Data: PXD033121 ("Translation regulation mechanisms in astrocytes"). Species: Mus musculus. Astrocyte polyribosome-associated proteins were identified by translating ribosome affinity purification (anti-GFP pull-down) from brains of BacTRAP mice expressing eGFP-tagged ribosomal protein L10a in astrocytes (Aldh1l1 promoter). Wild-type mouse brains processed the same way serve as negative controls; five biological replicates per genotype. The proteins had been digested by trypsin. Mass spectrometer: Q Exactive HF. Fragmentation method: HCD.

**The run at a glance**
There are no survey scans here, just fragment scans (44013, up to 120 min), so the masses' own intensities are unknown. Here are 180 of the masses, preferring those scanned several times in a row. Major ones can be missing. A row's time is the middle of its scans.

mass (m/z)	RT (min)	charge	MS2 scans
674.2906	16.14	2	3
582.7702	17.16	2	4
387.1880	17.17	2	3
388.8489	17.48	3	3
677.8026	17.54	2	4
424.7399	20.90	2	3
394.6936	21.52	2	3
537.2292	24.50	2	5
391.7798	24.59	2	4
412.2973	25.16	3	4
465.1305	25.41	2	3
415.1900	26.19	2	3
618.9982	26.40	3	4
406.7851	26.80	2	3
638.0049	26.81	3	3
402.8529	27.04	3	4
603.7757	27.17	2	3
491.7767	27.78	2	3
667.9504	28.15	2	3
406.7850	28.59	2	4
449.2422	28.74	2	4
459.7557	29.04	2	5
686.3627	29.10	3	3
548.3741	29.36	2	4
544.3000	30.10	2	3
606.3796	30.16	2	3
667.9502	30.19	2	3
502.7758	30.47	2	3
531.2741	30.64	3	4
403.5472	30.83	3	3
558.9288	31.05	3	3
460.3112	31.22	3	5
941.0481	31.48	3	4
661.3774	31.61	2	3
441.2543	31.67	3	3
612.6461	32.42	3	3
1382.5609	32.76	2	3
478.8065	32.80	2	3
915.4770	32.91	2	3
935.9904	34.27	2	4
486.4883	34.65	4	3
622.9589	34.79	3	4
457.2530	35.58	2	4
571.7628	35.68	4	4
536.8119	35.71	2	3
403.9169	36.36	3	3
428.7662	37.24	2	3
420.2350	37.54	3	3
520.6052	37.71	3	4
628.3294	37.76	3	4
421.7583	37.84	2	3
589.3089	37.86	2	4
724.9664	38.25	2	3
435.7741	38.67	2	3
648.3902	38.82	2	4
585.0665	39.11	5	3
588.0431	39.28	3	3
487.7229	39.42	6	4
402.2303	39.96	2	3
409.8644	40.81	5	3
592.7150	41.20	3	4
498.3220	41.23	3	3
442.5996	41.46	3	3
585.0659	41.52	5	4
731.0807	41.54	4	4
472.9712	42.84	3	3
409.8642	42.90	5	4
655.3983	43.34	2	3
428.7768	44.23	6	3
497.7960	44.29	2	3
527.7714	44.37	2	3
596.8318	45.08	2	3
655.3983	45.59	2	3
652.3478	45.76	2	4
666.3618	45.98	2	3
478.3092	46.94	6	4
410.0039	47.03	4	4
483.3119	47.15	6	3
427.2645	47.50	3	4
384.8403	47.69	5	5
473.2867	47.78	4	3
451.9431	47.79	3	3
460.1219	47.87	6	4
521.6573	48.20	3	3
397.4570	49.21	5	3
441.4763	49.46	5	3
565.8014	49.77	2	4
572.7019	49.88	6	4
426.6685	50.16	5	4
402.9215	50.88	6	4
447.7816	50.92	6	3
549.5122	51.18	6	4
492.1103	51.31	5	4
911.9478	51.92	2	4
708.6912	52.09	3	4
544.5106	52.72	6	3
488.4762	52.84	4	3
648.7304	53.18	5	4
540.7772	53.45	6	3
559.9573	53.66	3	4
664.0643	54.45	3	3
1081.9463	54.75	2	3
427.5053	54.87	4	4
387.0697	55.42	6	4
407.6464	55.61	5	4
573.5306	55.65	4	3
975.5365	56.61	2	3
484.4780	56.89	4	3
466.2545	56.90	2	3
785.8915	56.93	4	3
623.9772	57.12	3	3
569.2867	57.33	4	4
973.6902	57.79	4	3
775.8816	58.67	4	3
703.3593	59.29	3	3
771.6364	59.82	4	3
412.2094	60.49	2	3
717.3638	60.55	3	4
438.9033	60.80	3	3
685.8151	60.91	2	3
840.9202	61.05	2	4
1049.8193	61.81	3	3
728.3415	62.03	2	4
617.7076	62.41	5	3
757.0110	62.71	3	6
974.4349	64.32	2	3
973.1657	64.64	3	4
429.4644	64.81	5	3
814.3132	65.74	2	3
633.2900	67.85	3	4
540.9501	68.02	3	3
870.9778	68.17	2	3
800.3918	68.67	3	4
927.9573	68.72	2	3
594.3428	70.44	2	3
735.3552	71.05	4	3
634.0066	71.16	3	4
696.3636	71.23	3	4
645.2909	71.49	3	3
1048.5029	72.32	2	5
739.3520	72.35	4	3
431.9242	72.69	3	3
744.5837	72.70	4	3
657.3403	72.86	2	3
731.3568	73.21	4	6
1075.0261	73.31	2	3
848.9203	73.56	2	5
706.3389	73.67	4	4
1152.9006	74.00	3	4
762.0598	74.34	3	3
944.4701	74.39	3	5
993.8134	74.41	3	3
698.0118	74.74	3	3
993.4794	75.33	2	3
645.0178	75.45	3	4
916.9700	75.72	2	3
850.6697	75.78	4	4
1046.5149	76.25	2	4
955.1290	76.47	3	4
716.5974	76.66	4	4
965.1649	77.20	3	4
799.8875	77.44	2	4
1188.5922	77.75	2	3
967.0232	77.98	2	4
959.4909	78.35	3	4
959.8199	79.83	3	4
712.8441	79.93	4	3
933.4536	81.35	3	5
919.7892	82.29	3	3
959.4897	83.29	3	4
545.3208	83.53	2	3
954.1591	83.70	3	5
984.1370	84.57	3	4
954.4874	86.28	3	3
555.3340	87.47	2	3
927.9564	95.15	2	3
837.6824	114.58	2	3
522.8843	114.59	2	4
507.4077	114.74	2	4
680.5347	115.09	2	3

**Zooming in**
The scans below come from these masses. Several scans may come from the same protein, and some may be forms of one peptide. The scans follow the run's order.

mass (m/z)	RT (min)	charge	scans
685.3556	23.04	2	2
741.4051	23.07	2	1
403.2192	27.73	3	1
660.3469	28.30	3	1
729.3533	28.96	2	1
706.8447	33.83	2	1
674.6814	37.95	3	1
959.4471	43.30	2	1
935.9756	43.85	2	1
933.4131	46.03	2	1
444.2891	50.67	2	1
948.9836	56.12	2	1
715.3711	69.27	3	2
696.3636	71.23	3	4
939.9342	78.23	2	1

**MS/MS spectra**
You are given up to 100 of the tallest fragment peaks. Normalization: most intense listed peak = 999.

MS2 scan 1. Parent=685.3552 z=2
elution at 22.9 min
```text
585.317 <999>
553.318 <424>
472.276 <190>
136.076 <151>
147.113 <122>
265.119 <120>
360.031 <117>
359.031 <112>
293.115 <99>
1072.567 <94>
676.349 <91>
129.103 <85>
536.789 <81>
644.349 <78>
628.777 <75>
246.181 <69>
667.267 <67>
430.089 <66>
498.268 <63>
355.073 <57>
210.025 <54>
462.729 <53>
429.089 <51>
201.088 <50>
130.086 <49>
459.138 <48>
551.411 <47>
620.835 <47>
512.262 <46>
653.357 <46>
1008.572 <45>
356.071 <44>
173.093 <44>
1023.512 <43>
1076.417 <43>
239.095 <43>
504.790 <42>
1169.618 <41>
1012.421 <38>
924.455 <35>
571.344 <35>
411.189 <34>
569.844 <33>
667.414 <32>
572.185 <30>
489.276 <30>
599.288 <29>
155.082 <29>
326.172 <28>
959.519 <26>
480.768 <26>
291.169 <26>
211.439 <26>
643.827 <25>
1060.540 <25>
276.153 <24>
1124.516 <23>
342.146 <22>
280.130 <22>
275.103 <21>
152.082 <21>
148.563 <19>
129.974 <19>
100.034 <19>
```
Explained peaks: 585.317 is y10^2+; 553.318 is y10-CH4SO^2+; 147.113 is y1; 1072.567 is y9; 676.349 is precursor-H2O^2+; 129.103 is y1-H2O; 536.789 is y9^2+; 246.181 is y2; 201.088 is b2; 130.086 is y1-NH3; 620.835 is y11^2+; 653.357 is precursor-CH4SO^2+; 1008.572 is y9-CH4SO; 173.093 is a2; 504.790 is y9-CH4SO^2+; 1169.618 is y10; 571.344 is y5; 599.288 is internal-PPM[Oxidation]EK; 326.172 is internal-PEV; 1124.516 is b10; 342.146 is internal-PPM[Oxidation]; 280.130 is b3-H2O
Possible peptides:
1. EAPPM[Oxidation]EKPEVVK (confidence 45%)
2. EAPP[Oxidation]MEKPEVVK (confidence 30%)
Too few site-determining ions to place the modification firmly.

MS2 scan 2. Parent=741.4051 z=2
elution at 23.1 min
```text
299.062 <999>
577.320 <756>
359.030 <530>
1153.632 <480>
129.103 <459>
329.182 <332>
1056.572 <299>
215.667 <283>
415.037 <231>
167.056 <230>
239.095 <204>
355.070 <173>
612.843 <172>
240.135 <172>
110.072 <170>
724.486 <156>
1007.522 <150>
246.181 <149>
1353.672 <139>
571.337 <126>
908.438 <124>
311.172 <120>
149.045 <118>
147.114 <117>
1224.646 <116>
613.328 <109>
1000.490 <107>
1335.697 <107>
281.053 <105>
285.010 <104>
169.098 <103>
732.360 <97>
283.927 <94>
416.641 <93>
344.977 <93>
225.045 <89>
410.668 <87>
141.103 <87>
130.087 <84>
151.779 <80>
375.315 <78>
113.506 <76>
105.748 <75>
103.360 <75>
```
Explained peaks: 577.320 is y10^2+; 1153.632 is y10; 129.103 is y1-H2O; 329.182 is b3; 1056.572 is y9; 612.843 is y11^2+; 240.135 is b2-H2O; 246.181 is y2; 571.337 is y5; 311.172 is b3-H2O; 147.114 is y1; 1224.646 is y11; 1335.697 is b12; 130.087 is y1-NH3
Possible peptides:
1. KEAPPMEKPEVVK (confidence 99%)

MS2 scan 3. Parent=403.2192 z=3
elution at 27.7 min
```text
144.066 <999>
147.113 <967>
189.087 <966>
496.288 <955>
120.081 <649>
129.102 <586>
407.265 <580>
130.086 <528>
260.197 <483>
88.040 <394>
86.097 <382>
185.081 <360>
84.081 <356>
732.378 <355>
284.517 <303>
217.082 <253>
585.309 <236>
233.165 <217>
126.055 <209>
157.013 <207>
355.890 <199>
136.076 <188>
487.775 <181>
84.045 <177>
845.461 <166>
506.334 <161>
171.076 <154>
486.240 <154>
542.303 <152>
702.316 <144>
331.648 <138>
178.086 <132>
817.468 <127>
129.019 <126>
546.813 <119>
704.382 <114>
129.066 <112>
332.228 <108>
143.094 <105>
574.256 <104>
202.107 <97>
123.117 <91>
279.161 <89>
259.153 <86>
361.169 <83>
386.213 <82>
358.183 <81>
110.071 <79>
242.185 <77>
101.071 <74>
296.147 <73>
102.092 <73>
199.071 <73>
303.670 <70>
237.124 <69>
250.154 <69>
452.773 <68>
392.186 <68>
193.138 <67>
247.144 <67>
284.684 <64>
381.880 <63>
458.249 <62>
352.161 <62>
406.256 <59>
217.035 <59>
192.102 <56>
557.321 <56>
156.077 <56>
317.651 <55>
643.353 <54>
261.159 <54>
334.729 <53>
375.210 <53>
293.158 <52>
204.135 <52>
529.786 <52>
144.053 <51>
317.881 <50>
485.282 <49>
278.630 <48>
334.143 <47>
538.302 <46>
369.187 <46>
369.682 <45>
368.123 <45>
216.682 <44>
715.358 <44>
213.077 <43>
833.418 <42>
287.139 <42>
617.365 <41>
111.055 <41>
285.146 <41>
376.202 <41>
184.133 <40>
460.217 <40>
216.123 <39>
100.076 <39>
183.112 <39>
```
Explained peaks: 147.113 is y1; 189.087 is a2; 496.288 is y8^2+; 120.081 is imm F; 129.102 is y1-H2O; 407.265 is y3; 130.086 is y1-NH3; 260.197 is y2; 88.040 is a1; 86.097 is imm L/I; 84.081 is imm K-NH3; 217.082 is b2; 233.165 is internal-FL-CO; 487.775 is y8-NH3^2+; 84.045 is imm Q-NH3; 506.334 is y4; 486.240 is internal-SRNQ; 702.316 is b6; 546.813 is y9^2+; 574.256 is b5; 358.183 is internal-SRN; 242.185 is y2-H2O; 101.071 is imm Q; 199.071 is b2-H2O; 452.773 is y7^2+; 392.186 is b7-H2O^2+; 247.144 is internal-VF; 261.159 is internal-FL; 204.135 is y3^2+; 278.630 is b5-H2O^2+; 538.302 is y9-NH3^2+; 617.365 is y5-NH3; 460.217 is b4
Possible peptides:
1. DTSRNQVFLK (confidence 99%)

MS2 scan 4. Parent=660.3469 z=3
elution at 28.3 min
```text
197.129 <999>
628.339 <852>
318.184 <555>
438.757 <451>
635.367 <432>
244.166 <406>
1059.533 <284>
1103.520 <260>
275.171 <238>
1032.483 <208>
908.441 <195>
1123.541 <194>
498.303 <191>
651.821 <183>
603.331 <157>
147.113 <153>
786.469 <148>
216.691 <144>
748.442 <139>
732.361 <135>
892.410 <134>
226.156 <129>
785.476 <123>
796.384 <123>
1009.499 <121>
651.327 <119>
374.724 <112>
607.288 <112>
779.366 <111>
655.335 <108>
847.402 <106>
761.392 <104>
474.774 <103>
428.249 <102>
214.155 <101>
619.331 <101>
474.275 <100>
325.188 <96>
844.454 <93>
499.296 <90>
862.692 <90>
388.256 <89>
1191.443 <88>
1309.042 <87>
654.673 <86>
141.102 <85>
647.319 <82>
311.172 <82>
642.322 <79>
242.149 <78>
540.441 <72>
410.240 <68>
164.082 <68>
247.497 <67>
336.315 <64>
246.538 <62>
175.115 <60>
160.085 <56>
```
Explained peaks: 318.184 is b5^2+; 438.757 is b7^2+; 635.367 is b5; 1103.520 is y11; 275.171 is y3; 1032.483 is y10; 908.441 is b17-NH3^2+; 498.303 is b4; 147.113 is y1; 748.442 is b6; 732.361 is b13^2+; 796.384 is b14^2+; 374.724 is b6^2+; 847.402 is y8; 474.774 is b8^2+ isotope; 474.275 is b8^2+; 499.296 is y5-NH3; 388.256 is y4; 654.673 is precursor-NH3^3+; 242.149 is internal-IGA
Possible peptides:
1. REIVHIQAGQC[Carbamidomethyl]GNQIGAK (confidence 50%)
2. REIVHLQAGQC[Carbamidomethyl]GNQIGAK (confidence 50%)
The sequence fits with Ile and with Leu.

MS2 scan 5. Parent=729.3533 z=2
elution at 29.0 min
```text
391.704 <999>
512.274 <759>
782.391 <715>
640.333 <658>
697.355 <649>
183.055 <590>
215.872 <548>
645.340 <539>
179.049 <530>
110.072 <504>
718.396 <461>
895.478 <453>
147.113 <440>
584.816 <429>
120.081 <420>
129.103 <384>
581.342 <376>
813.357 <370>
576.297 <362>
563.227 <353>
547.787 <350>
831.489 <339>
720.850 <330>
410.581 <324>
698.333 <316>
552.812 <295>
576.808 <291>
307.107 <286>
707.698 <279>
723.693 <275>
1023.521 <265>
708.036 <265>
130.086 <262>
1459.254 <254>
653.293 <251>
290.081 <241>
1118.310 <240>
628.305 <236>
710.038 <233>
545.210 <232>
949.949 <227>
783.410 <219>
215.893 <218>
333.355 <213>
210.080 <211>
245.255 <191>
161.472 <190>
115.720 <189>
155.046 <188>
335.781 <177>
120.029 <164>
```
Explained peaks: 391.704 is b6^2+; 512.274 is b8^2+; 782.391 is b6; 640.333 is b11^2+; 697.355 is precursor-CH4SO^2+; 645.340 is b5; 179.049 is y1; 110.072 is imm H; 718.396 is b6-CH4SO; 895.478 is b7; 581.342 is b5-CH4SO; 813.357 is y7; 576.297 is b10^2+; 563.227 is y5; 547.787 is b9^2+; 720.850 is precursor-NH3^2+; 307.107 is y2; 1023.521 is b8; 290.081 is y2-NH3; 628.305 is b5-NH3
Possible peptides:
1. M[Oxidation]REIVHIQAGQC[Carbamidomethyl] (confidence 50%)
2. M[Oxidation]REIVHLQAGQC[Carbamidomethyl] (confidence 50%)
The sequence fits with Ile and with Leu.

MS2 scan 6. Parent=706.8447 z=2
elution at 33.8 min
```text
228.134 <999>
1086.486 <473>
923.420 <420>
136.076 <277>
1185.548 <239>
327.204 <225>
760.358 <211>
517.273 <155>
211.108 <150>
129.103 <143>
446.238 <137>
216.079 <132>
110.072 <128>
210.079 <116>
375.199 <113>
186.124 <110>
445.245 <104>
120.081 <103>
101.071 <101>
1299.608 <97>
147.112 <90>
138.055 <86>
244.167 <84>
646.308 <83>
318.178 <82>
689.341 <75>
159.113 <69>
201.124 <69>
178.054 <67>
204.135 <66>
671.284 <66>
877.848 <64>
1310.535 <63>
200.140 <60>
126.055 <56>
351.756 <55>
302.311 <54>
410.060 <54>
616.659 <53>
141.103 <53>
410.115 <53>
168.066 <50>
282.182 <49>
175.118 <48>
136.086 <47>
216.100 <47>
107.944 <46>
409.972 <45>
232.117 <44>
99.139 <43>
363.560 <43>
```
Explained peaks: -
Possible peptides: unknown

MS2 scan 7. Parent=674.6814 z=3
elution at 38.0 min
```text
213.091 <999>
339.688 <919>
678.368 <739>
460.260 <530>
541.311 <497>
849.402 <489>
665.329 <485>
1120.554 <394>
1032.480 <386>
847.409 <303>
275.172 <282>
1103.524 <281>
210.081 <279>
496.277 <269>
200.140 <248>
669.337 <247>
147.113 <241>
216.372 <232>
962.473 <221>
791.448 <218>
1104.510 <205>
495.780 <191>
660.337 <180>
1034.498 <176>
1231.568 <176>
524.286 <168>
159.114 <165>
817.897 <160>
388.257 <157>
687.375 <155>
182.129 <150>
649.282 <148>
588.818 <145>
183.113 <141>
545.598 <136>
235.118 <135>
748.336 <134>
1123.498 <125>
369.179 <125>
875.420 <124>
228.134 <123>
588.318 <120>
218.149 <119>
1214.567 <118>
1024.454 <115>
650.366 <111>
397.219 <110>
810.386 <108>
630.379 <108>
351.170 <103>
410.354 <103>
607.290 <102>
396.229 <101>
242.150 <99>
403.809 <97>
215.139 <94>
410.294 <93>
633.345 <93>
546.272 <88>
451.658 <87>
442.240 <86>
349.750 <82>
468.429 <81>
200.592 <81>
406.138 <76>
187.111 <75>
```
Explained peaks: 339.688 is b5^2+; 678.368 is b5; 460.260 is b7^2+; 541.311 is b4; 1032.480 is y10; 847.409 is y8; 275.172 is y3; 1103.524 is y11; 200.140 is y2-H2O; 147.113 is y1; 791.448 is b6; 495.780 is b8^2+; 1231.568 is y12; 524.286 is b9^2+; 817.897 is b14^2+; 388.257 is y4; 687.375 is y7; 588.818 is b10^2+ isotope; 588.318 is b10^2+; 218.149 is y2; 1214.567 is y12-NH3; 396.229 is b6^2+; 242.150 is internal-IQ; 442.240 is b3
Possible peptides:
1. [Carbamyl]-REIVHIQAGQC[Carbamidomethyl]GNQIGAK (confidence 40%)
2. [Carbamyl]-REIVHLQAGQC[Carbamidomethyl]GNQIGAK (confidence 40%)
The sequence fits with Ile and with Leu.

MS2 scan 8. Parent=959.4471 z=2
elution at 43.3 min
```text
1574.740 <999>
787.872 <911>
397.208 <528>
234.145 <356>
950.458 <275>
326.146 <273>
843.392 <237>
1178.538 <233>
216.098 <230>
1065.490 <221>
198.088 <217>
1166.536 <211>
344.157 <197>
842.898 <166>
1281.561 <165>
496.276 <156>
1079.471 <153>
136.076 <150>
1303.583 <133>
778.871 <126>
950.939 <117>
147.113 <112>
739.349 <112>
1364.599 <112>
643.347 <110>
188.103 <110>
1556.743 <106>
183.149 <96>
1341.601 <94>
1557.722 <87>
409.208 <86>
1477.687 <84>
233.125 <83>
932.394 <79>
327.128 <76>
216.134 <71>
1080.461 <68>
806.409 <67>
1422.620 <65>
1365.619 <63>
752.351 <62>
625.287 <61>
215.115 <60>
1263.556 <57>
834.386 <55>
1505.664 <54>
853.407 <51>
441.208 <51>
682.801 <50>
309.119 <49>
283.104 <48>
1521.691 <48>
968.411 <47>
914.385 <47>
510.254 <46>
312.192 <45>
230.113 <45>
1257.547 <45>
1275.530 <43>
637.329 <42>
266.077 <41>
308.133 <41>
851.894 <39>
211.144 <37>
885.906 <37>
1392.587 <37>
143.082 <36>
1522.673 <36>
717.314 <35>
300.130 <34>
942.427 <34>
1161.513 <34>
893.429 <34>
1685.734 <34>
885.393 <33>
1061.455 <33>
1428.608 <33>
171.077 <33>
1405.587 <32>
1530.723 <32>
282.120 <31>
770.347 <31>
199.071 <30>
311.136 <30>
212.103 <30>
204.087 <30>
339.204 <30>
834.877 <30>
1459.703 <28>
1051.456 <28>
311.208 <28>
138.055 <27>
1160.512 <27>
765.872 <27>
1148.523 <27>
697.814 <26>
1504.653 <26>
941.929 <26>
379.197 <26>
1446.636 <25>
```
Explained peaks: 1574.740 is y14; 787.872 is y14^2+; 397.208 is y3; 234.145 is y2; 326.146 is b3-H2O; 843.392 is y15-NH3^2+; 216.098 is b2; 198.088 is b2-H2O; 344.157 is b3; 842.898 is y15-H2O^2+; 496.276 is y4; 136.076 is imm Y; 778.871 is y14-H2O^2+; 950.939 is precursor-NH3^2+; 147.113 is y1; 739.349 is y13^2+; 1364.599 is y12; 188.103 is a2; 1556.743 is y14-H2O; 183.149 is internal-PI-CO; 1557.722 is y14-NH3; 1477.687 is y13; 327.128 is b3-NH3; 216.134 is y2-H2O; 1422.620 is b13; 441.208 is b4; 682.801 is y12^2+; 1521.691 is b14; 230.113 is internal-TQ; 851.894 is y15^2+; 211.144 is internal-PI; 893.429 is y16-H2O^2+; 1405.587 is b13-NH3; 199.071 is b2-NH3; 212.103 is internal-TQ-H2O; 339.204 is internal-QPI; 1504.653 is b14-NH3; 379.197 is y3-H2O
Possible peptides:
1. NTQPIMDTDGSYVVYSK (confidence 75%)

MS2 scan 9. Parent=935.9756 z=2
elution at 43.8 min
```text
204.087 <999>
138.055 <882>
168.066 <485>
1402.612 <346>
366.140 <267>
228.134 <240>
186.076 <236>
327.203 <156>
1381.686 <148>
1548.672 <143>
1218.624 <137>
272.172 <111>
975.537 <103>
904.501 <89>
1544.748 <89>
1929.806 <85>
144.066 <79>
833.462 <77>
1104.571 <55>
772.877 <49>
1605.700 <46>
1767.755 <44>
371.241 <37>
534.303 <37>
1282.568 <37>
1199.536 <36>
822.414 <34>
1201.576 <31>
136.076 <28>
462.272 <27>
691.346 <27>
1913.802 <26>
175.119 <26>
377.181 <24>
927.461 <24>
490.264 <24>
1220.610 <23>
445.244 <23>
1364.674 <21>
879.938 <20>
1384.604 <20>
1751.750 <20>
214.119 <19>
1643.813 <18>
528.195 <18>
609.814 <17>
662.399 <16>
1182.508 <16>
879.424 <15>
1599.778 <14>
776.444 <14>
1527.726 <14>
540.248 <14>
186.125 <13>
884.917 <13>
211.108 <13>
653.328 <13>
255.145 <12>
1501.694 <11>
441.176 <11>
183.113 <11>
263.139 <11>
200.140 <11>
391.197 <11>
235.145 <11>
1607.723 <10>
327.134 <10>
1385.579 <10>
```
Explained peaks: 228.134 is b2; 327.203 is b3; 1381.686 is y12; 1218.624 is y11; 272.172 is y2; 975.537 is y9; 904.501 is y8; 1544.748 is y13; 833.462 is y7; 1104.571 is y10; 772.877 is y13^2+; 371.241 is y3; 534.303 is y4; 822.414 is y14^2+; 136.076 is imm Y; 462.272 is a4; 691.346 is y12^2+; 175.119 is y1; 377.181 is internal-NVY; 927.461 is precursor-NH3^2+; 490.264 is b4; 1643.813 is y14; 609.814 is y11^2+; 662.399 is y5; 1599.778 is b14; 776.444 is y6; 1527.726 is y13-NH3; 540.248 is internal-NVYY; 211.108 is b2-NH3; 653.328 is b5; 255.145 is y2-NH3; 441.176 is internal-YYN; 200.140 is a2
Possible peptides:
1. INVYYNEAAGNKYVPR (confidence 99%)

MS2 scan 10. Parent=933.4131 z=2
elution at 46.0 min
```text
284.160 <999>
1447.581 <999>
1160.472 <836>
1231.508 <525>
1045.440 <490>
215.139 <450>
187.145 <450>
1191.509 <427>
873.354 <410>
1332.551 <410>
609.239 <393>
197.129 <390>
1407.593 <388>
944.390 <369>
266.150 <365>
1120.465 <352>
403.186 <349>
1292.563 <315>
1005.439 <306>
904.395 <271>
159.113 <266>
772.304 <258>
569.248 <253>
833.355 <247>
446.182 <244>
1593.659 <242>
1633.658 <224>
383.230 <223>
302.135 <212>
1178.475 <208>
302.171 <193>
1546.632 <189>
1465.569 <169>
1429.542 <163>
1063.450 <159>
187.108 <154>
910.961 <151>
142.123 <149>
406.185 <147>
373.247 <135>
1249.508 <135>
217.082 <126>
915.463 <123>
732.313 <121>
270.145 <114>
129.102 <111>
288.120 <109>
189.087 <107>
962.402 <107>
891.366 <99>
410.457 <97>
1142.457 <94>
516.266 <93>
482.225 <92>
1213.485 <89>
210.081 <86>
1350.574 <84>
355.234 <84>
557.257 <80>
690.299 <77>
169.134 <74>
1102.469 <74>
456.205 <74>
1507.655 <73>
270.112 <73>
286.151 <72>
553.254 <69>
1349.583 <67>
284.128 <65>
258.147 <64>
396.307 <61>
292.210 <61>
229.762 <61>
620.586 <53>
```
Explained peaks: 1231.508 is y10-H2O; 1332.551 is y11-H2O; 1120.465 is y9; 1005.439 is y8; 904.395 is y7; 569.248 is y4; 833.355 is y6; 406.185 is y3; 1249.508 is y10; 732.313 is y5; 516.266 is b5; 1350.574 is y11; 1102.469 is y9-H2O
Possible peptides:
1. LDSVTTEDTATYYC[Carbamidomethyl]AR (confidence 99%)

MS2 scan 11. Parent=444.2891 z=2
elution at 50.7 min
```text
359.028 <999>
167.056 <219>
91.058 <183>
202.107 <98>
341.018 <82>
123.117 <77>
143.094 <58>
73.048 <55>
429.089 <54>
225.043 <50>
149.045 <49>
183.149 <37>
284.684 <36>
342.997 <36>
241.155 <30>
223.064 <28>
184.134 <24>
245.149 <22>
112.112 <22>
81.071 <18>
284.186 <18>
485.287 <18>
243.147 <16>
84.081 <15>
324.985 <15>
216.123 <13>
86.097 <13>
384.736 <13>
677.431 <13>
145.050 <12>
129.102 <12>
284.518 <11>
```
Explained peaks: 183.149 is a2; 84.081 is imm K-NH3; 86.097 is imm L/I; 677.431 is y6; 129.102 is y1-H2O
Possible peptides:
1. [Delta:H(2)C(2)]-ALAAFLKK (confidence 40%)

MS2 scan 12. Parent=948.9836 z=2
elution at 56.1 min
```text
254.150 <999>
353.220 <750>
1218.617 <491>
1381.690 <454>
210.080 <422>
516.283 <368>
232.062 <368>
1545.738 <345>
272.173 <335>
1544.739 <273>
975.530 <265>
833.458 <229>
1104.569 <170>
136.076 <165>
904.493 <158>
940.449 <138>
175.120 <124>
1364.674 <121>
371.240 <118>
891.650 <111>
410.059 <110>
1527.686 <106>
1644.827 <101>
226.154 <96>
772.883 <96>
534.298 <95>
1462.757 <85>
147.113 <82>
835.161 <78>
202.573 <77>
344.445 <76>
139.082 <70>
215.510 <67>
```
Against scan 9, the neutral mass is about 26.02 Da heavier. The peaks in common include that scan's y7, y8, y9, y10, y11, y12, y13 and y13^2+. Shifted by that mass: scan 9's b2 to 254.150, b3 to 353.220, b4 to 516.283.
Explained peaks: 254.150 is b2; 353.220 is b3; 1218.617 is y11; 1381.690 is y12; 516.283 is b4; 1545.738 is y13 isotope; 272.173 is y2; 1544.739 is y13; 975.530 is y9; 833.458 is y7; 1104.569 is y10; 136.076 is imm Y; 904.493 is y8; 175.120 is y1; 1364.674 is y12-NH3; 371.240 is y3; 226.154 is a2; 772.883 is y13^2+; 534.298 is y4
Possible peptides:
1. [Delta:H(2)C(2)]-INVYYNEAAGNKYVPR (confidence 90%)

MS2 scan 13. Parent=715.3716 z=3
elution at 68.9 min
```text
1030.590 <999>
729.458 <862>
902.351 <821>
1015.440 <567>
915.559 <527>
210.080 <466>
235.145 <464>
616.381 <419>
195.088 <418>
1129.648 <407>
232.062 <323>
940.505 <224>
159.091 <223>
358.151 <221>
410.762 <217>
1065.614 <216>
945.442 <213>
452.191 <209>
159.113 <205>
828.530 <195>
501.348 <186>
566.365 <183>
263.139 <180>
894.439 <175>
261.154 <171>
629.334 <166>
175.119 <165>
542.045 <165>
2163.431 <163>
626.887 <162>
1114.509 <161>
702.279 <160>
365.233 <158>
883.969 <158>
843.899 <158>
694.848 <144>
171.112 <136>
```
Explained peaks: 1030.590 is y9; 729.458 is y6; 902.351 is b8; 1015.440 is b9; 915.559 is y8; 616.381 is y5; 195.088 is b2; 1129.648 is y10; 358.151 is b3; 828.530 is y7; 501.348 is y4; 1114.509 is b10; 702.279 is b6; 365.233 is y6^2+
Possible peptides:
1. GHYTE[Carbamidomethyl]GAELVDSVLDVVRK (confidence 60%)
2. GHYTEGAE[Carbamidomethyl]LVDSVLDVVRK (confidence 10%)
Too few site-determining ions to place the modification firmly.

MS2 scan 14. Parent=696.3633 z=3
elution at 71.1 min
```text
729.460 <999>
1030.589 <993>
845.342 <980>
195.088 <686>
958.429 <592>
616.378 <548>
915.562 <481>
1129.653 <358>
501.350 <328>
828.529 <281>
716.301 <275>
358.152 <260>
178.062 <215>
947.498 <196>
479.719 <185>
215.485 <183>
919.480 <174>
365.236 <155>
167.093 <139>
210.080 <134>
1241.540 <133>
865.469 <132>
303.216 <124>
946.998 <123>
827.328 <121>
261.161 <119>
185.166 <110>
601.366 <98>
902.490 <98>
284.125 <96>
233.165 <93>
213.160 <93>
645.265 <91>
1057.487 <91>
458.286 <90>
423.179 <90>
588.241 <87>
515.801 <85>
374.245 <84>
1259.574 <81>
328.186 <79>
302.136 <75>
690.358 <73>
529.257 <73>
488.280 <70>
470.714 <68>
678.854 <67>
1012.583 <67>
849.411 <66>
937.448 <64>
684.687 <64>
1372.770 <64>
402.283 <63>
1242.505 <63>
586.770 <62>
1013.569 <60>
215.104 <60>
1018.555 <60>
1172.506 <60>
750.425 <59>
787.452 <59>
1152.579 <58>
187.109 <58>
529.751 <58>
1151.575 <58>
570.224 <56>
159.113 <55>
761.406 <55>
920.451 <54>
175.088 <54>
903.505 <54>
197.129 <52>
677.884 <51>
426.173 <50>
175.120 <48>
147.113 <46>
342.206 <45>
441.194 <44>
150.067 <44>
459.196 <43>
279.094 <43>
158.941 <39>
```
Explained peaks: 729.460 is y6; 1030.589 is y9; 845.342 is b8; 195.088 is b2; 958.429 is b9; 616.378 is y5; 915.562 is y8; 1129.653 is y10; 501.350 is y4; 828.529 is y7; 716.301 is b7; 358.152 is b3; 947.498 is y17^2+ isotope; 479.719 is b9^2+; 365.236 is y6^2+; 167.093 is a2; 1241.540 is b12-H2O; 865.469 is y16^2+; 303.216 is y2; 946.998 is y17^2+; 827.328 is b8-H2O; 185.166 is internal-LV-CO; 284.125 is internal-VDS-H2O; 213.160 is internal-LV; 645.265 is b6; 1057.487 is b10; 458.286 is y8^2+; 423.179 is b8^2+; 588.241 is b5; 515.801 is y9^2+; 1259.574 is b12; 328.186 is internal-LVD; 302.136 is internal-VDS; 690.358 is precursor-H2O^3+; 529.257 is b10^2+; 470.714 is b9-H2O^2+; 1012.583 is y9-H2O; 402.283 is y3; 586.770 is b11^2+; 1013.569 is y9-NH3; 215.104 is internal-VD; 1172.506 is b11; 750.425 is y14^2+; 187.109 is internal-SV; 570.224 is b5-H2O; 159.113 is internal-SV-CO; 677.884 is y12-NH3^2+; 147.113 is y1; 441.194 is b4-H2O; 459.196 is b4
Possible peptides:
1. GHYTEGAELVDSVLDVVRK (confidence 99%)

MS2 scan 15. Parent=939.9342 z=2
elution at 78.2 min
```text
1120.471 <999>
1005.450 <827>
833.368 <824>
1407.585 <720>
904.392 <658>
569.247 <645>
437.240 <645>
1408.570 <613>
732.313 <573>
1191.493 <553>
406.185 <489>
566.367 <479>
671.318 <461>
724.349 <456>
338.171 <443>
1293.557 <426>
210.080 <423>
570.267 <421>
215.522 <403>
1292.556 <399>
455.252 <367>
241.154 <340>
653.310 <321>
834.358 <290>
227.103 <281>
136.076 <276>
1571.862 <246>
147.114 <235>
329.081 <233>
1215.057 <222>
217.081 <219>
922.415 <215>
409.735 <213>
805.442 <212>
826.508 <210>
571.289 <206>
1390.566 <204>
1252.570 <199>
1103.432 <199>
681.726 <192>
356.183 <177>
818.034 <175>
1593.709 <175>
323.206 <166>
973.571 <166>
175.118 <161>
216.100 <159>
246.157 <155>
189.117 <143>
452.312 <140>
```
Explained peaks: 1120.471 is y9; 1005.450 is y8; 833.368 is y6; 904.392 is y7; 569.247 is y4; 732.313 is y5; 406.185 is y3; 136.076 is imm Y; 1103.432 is y9-NH3; 175.118 is y1; 246.157 is y2
Possible peptides:
1. LTSLQTDDTATYYC[Carbamidomethyl]AR (confidence 99%)

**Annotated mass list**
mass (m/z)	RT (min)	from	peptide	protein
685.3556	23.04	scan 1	EAPPM[Oxidation]EKPEVVK (only a guess)	Rps15, if the peptide is right
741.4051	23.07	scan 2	KEAPPMEKPEVVK	Rps15
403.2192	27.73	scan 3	DTSRNQVFLK	Ighv8-12
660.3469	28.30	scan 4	REIVHIQAGQC[Carbamidomethyl]GNQIGAK (I or L uncertain)	Tubb2a (or a close relative)
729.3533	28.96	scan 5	M[Oxidation]REIVHIQAGQC[Carbamidomethyl] (I or L uncertain)	Tubb2a (or a close relative)
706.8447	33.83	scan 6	unassigned	-
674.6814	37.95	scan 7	[Carbamyl]-REIVHIQAGQC[Carbamidomethyl]GNQIGAK (only a guess)	Tubb2a (or a close relative), if the peptide is right
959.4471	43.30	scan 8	NTQPIMDTDGSYVVYSK (uncertain)	-
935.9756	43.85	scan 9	INVYYNEAAGNKYVPR	Tubb2a
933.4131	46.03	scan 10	LDSVTTEDTATYYC[Carbamidomethyl]AR	a variant or close relative of Fab4201 heavy chain (A0A0M3KL48)
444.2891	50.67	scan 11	[Delta:H(2)C(2)]-ALAAFLKK (only a guess)	Rps19, if the peptide is right
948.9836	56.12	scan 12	[Delta:H(2)C(2)]-INVYYNEAAGNKYVPR	Tubb2a
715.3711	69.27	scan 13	GHYTE[Carbamidomethyl]GAELVDSVLDVVRK (uncertain)	Tubb2a (or a close relative), if the peptide is right
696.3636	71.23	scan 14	GHYTEGAELVDSVLDVVRK	Tubb2a (or a close relative)
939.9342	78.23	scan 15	LTSLQTDDTATYYC[Carbamidomethyl]AR	a variant or close relative of Fab4201 heavy chain (A0A0M3KL48)

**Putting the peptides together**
- Scans 4, 5, 9, 12 and 14: 4 peptides of Tubulin beta-2A chain (Tubb2a, Q7TMM9). These scans cover residues 1-19, 47-62 and 104-122 of its 445 residues. 3 of the peptides could also come from a close relative. Scans 7 and 13 may belong here too.
- Scans 10 and 15: 2 peptides of Fab4201 heavy chain (A0A0M3KL48) or of its close relatives.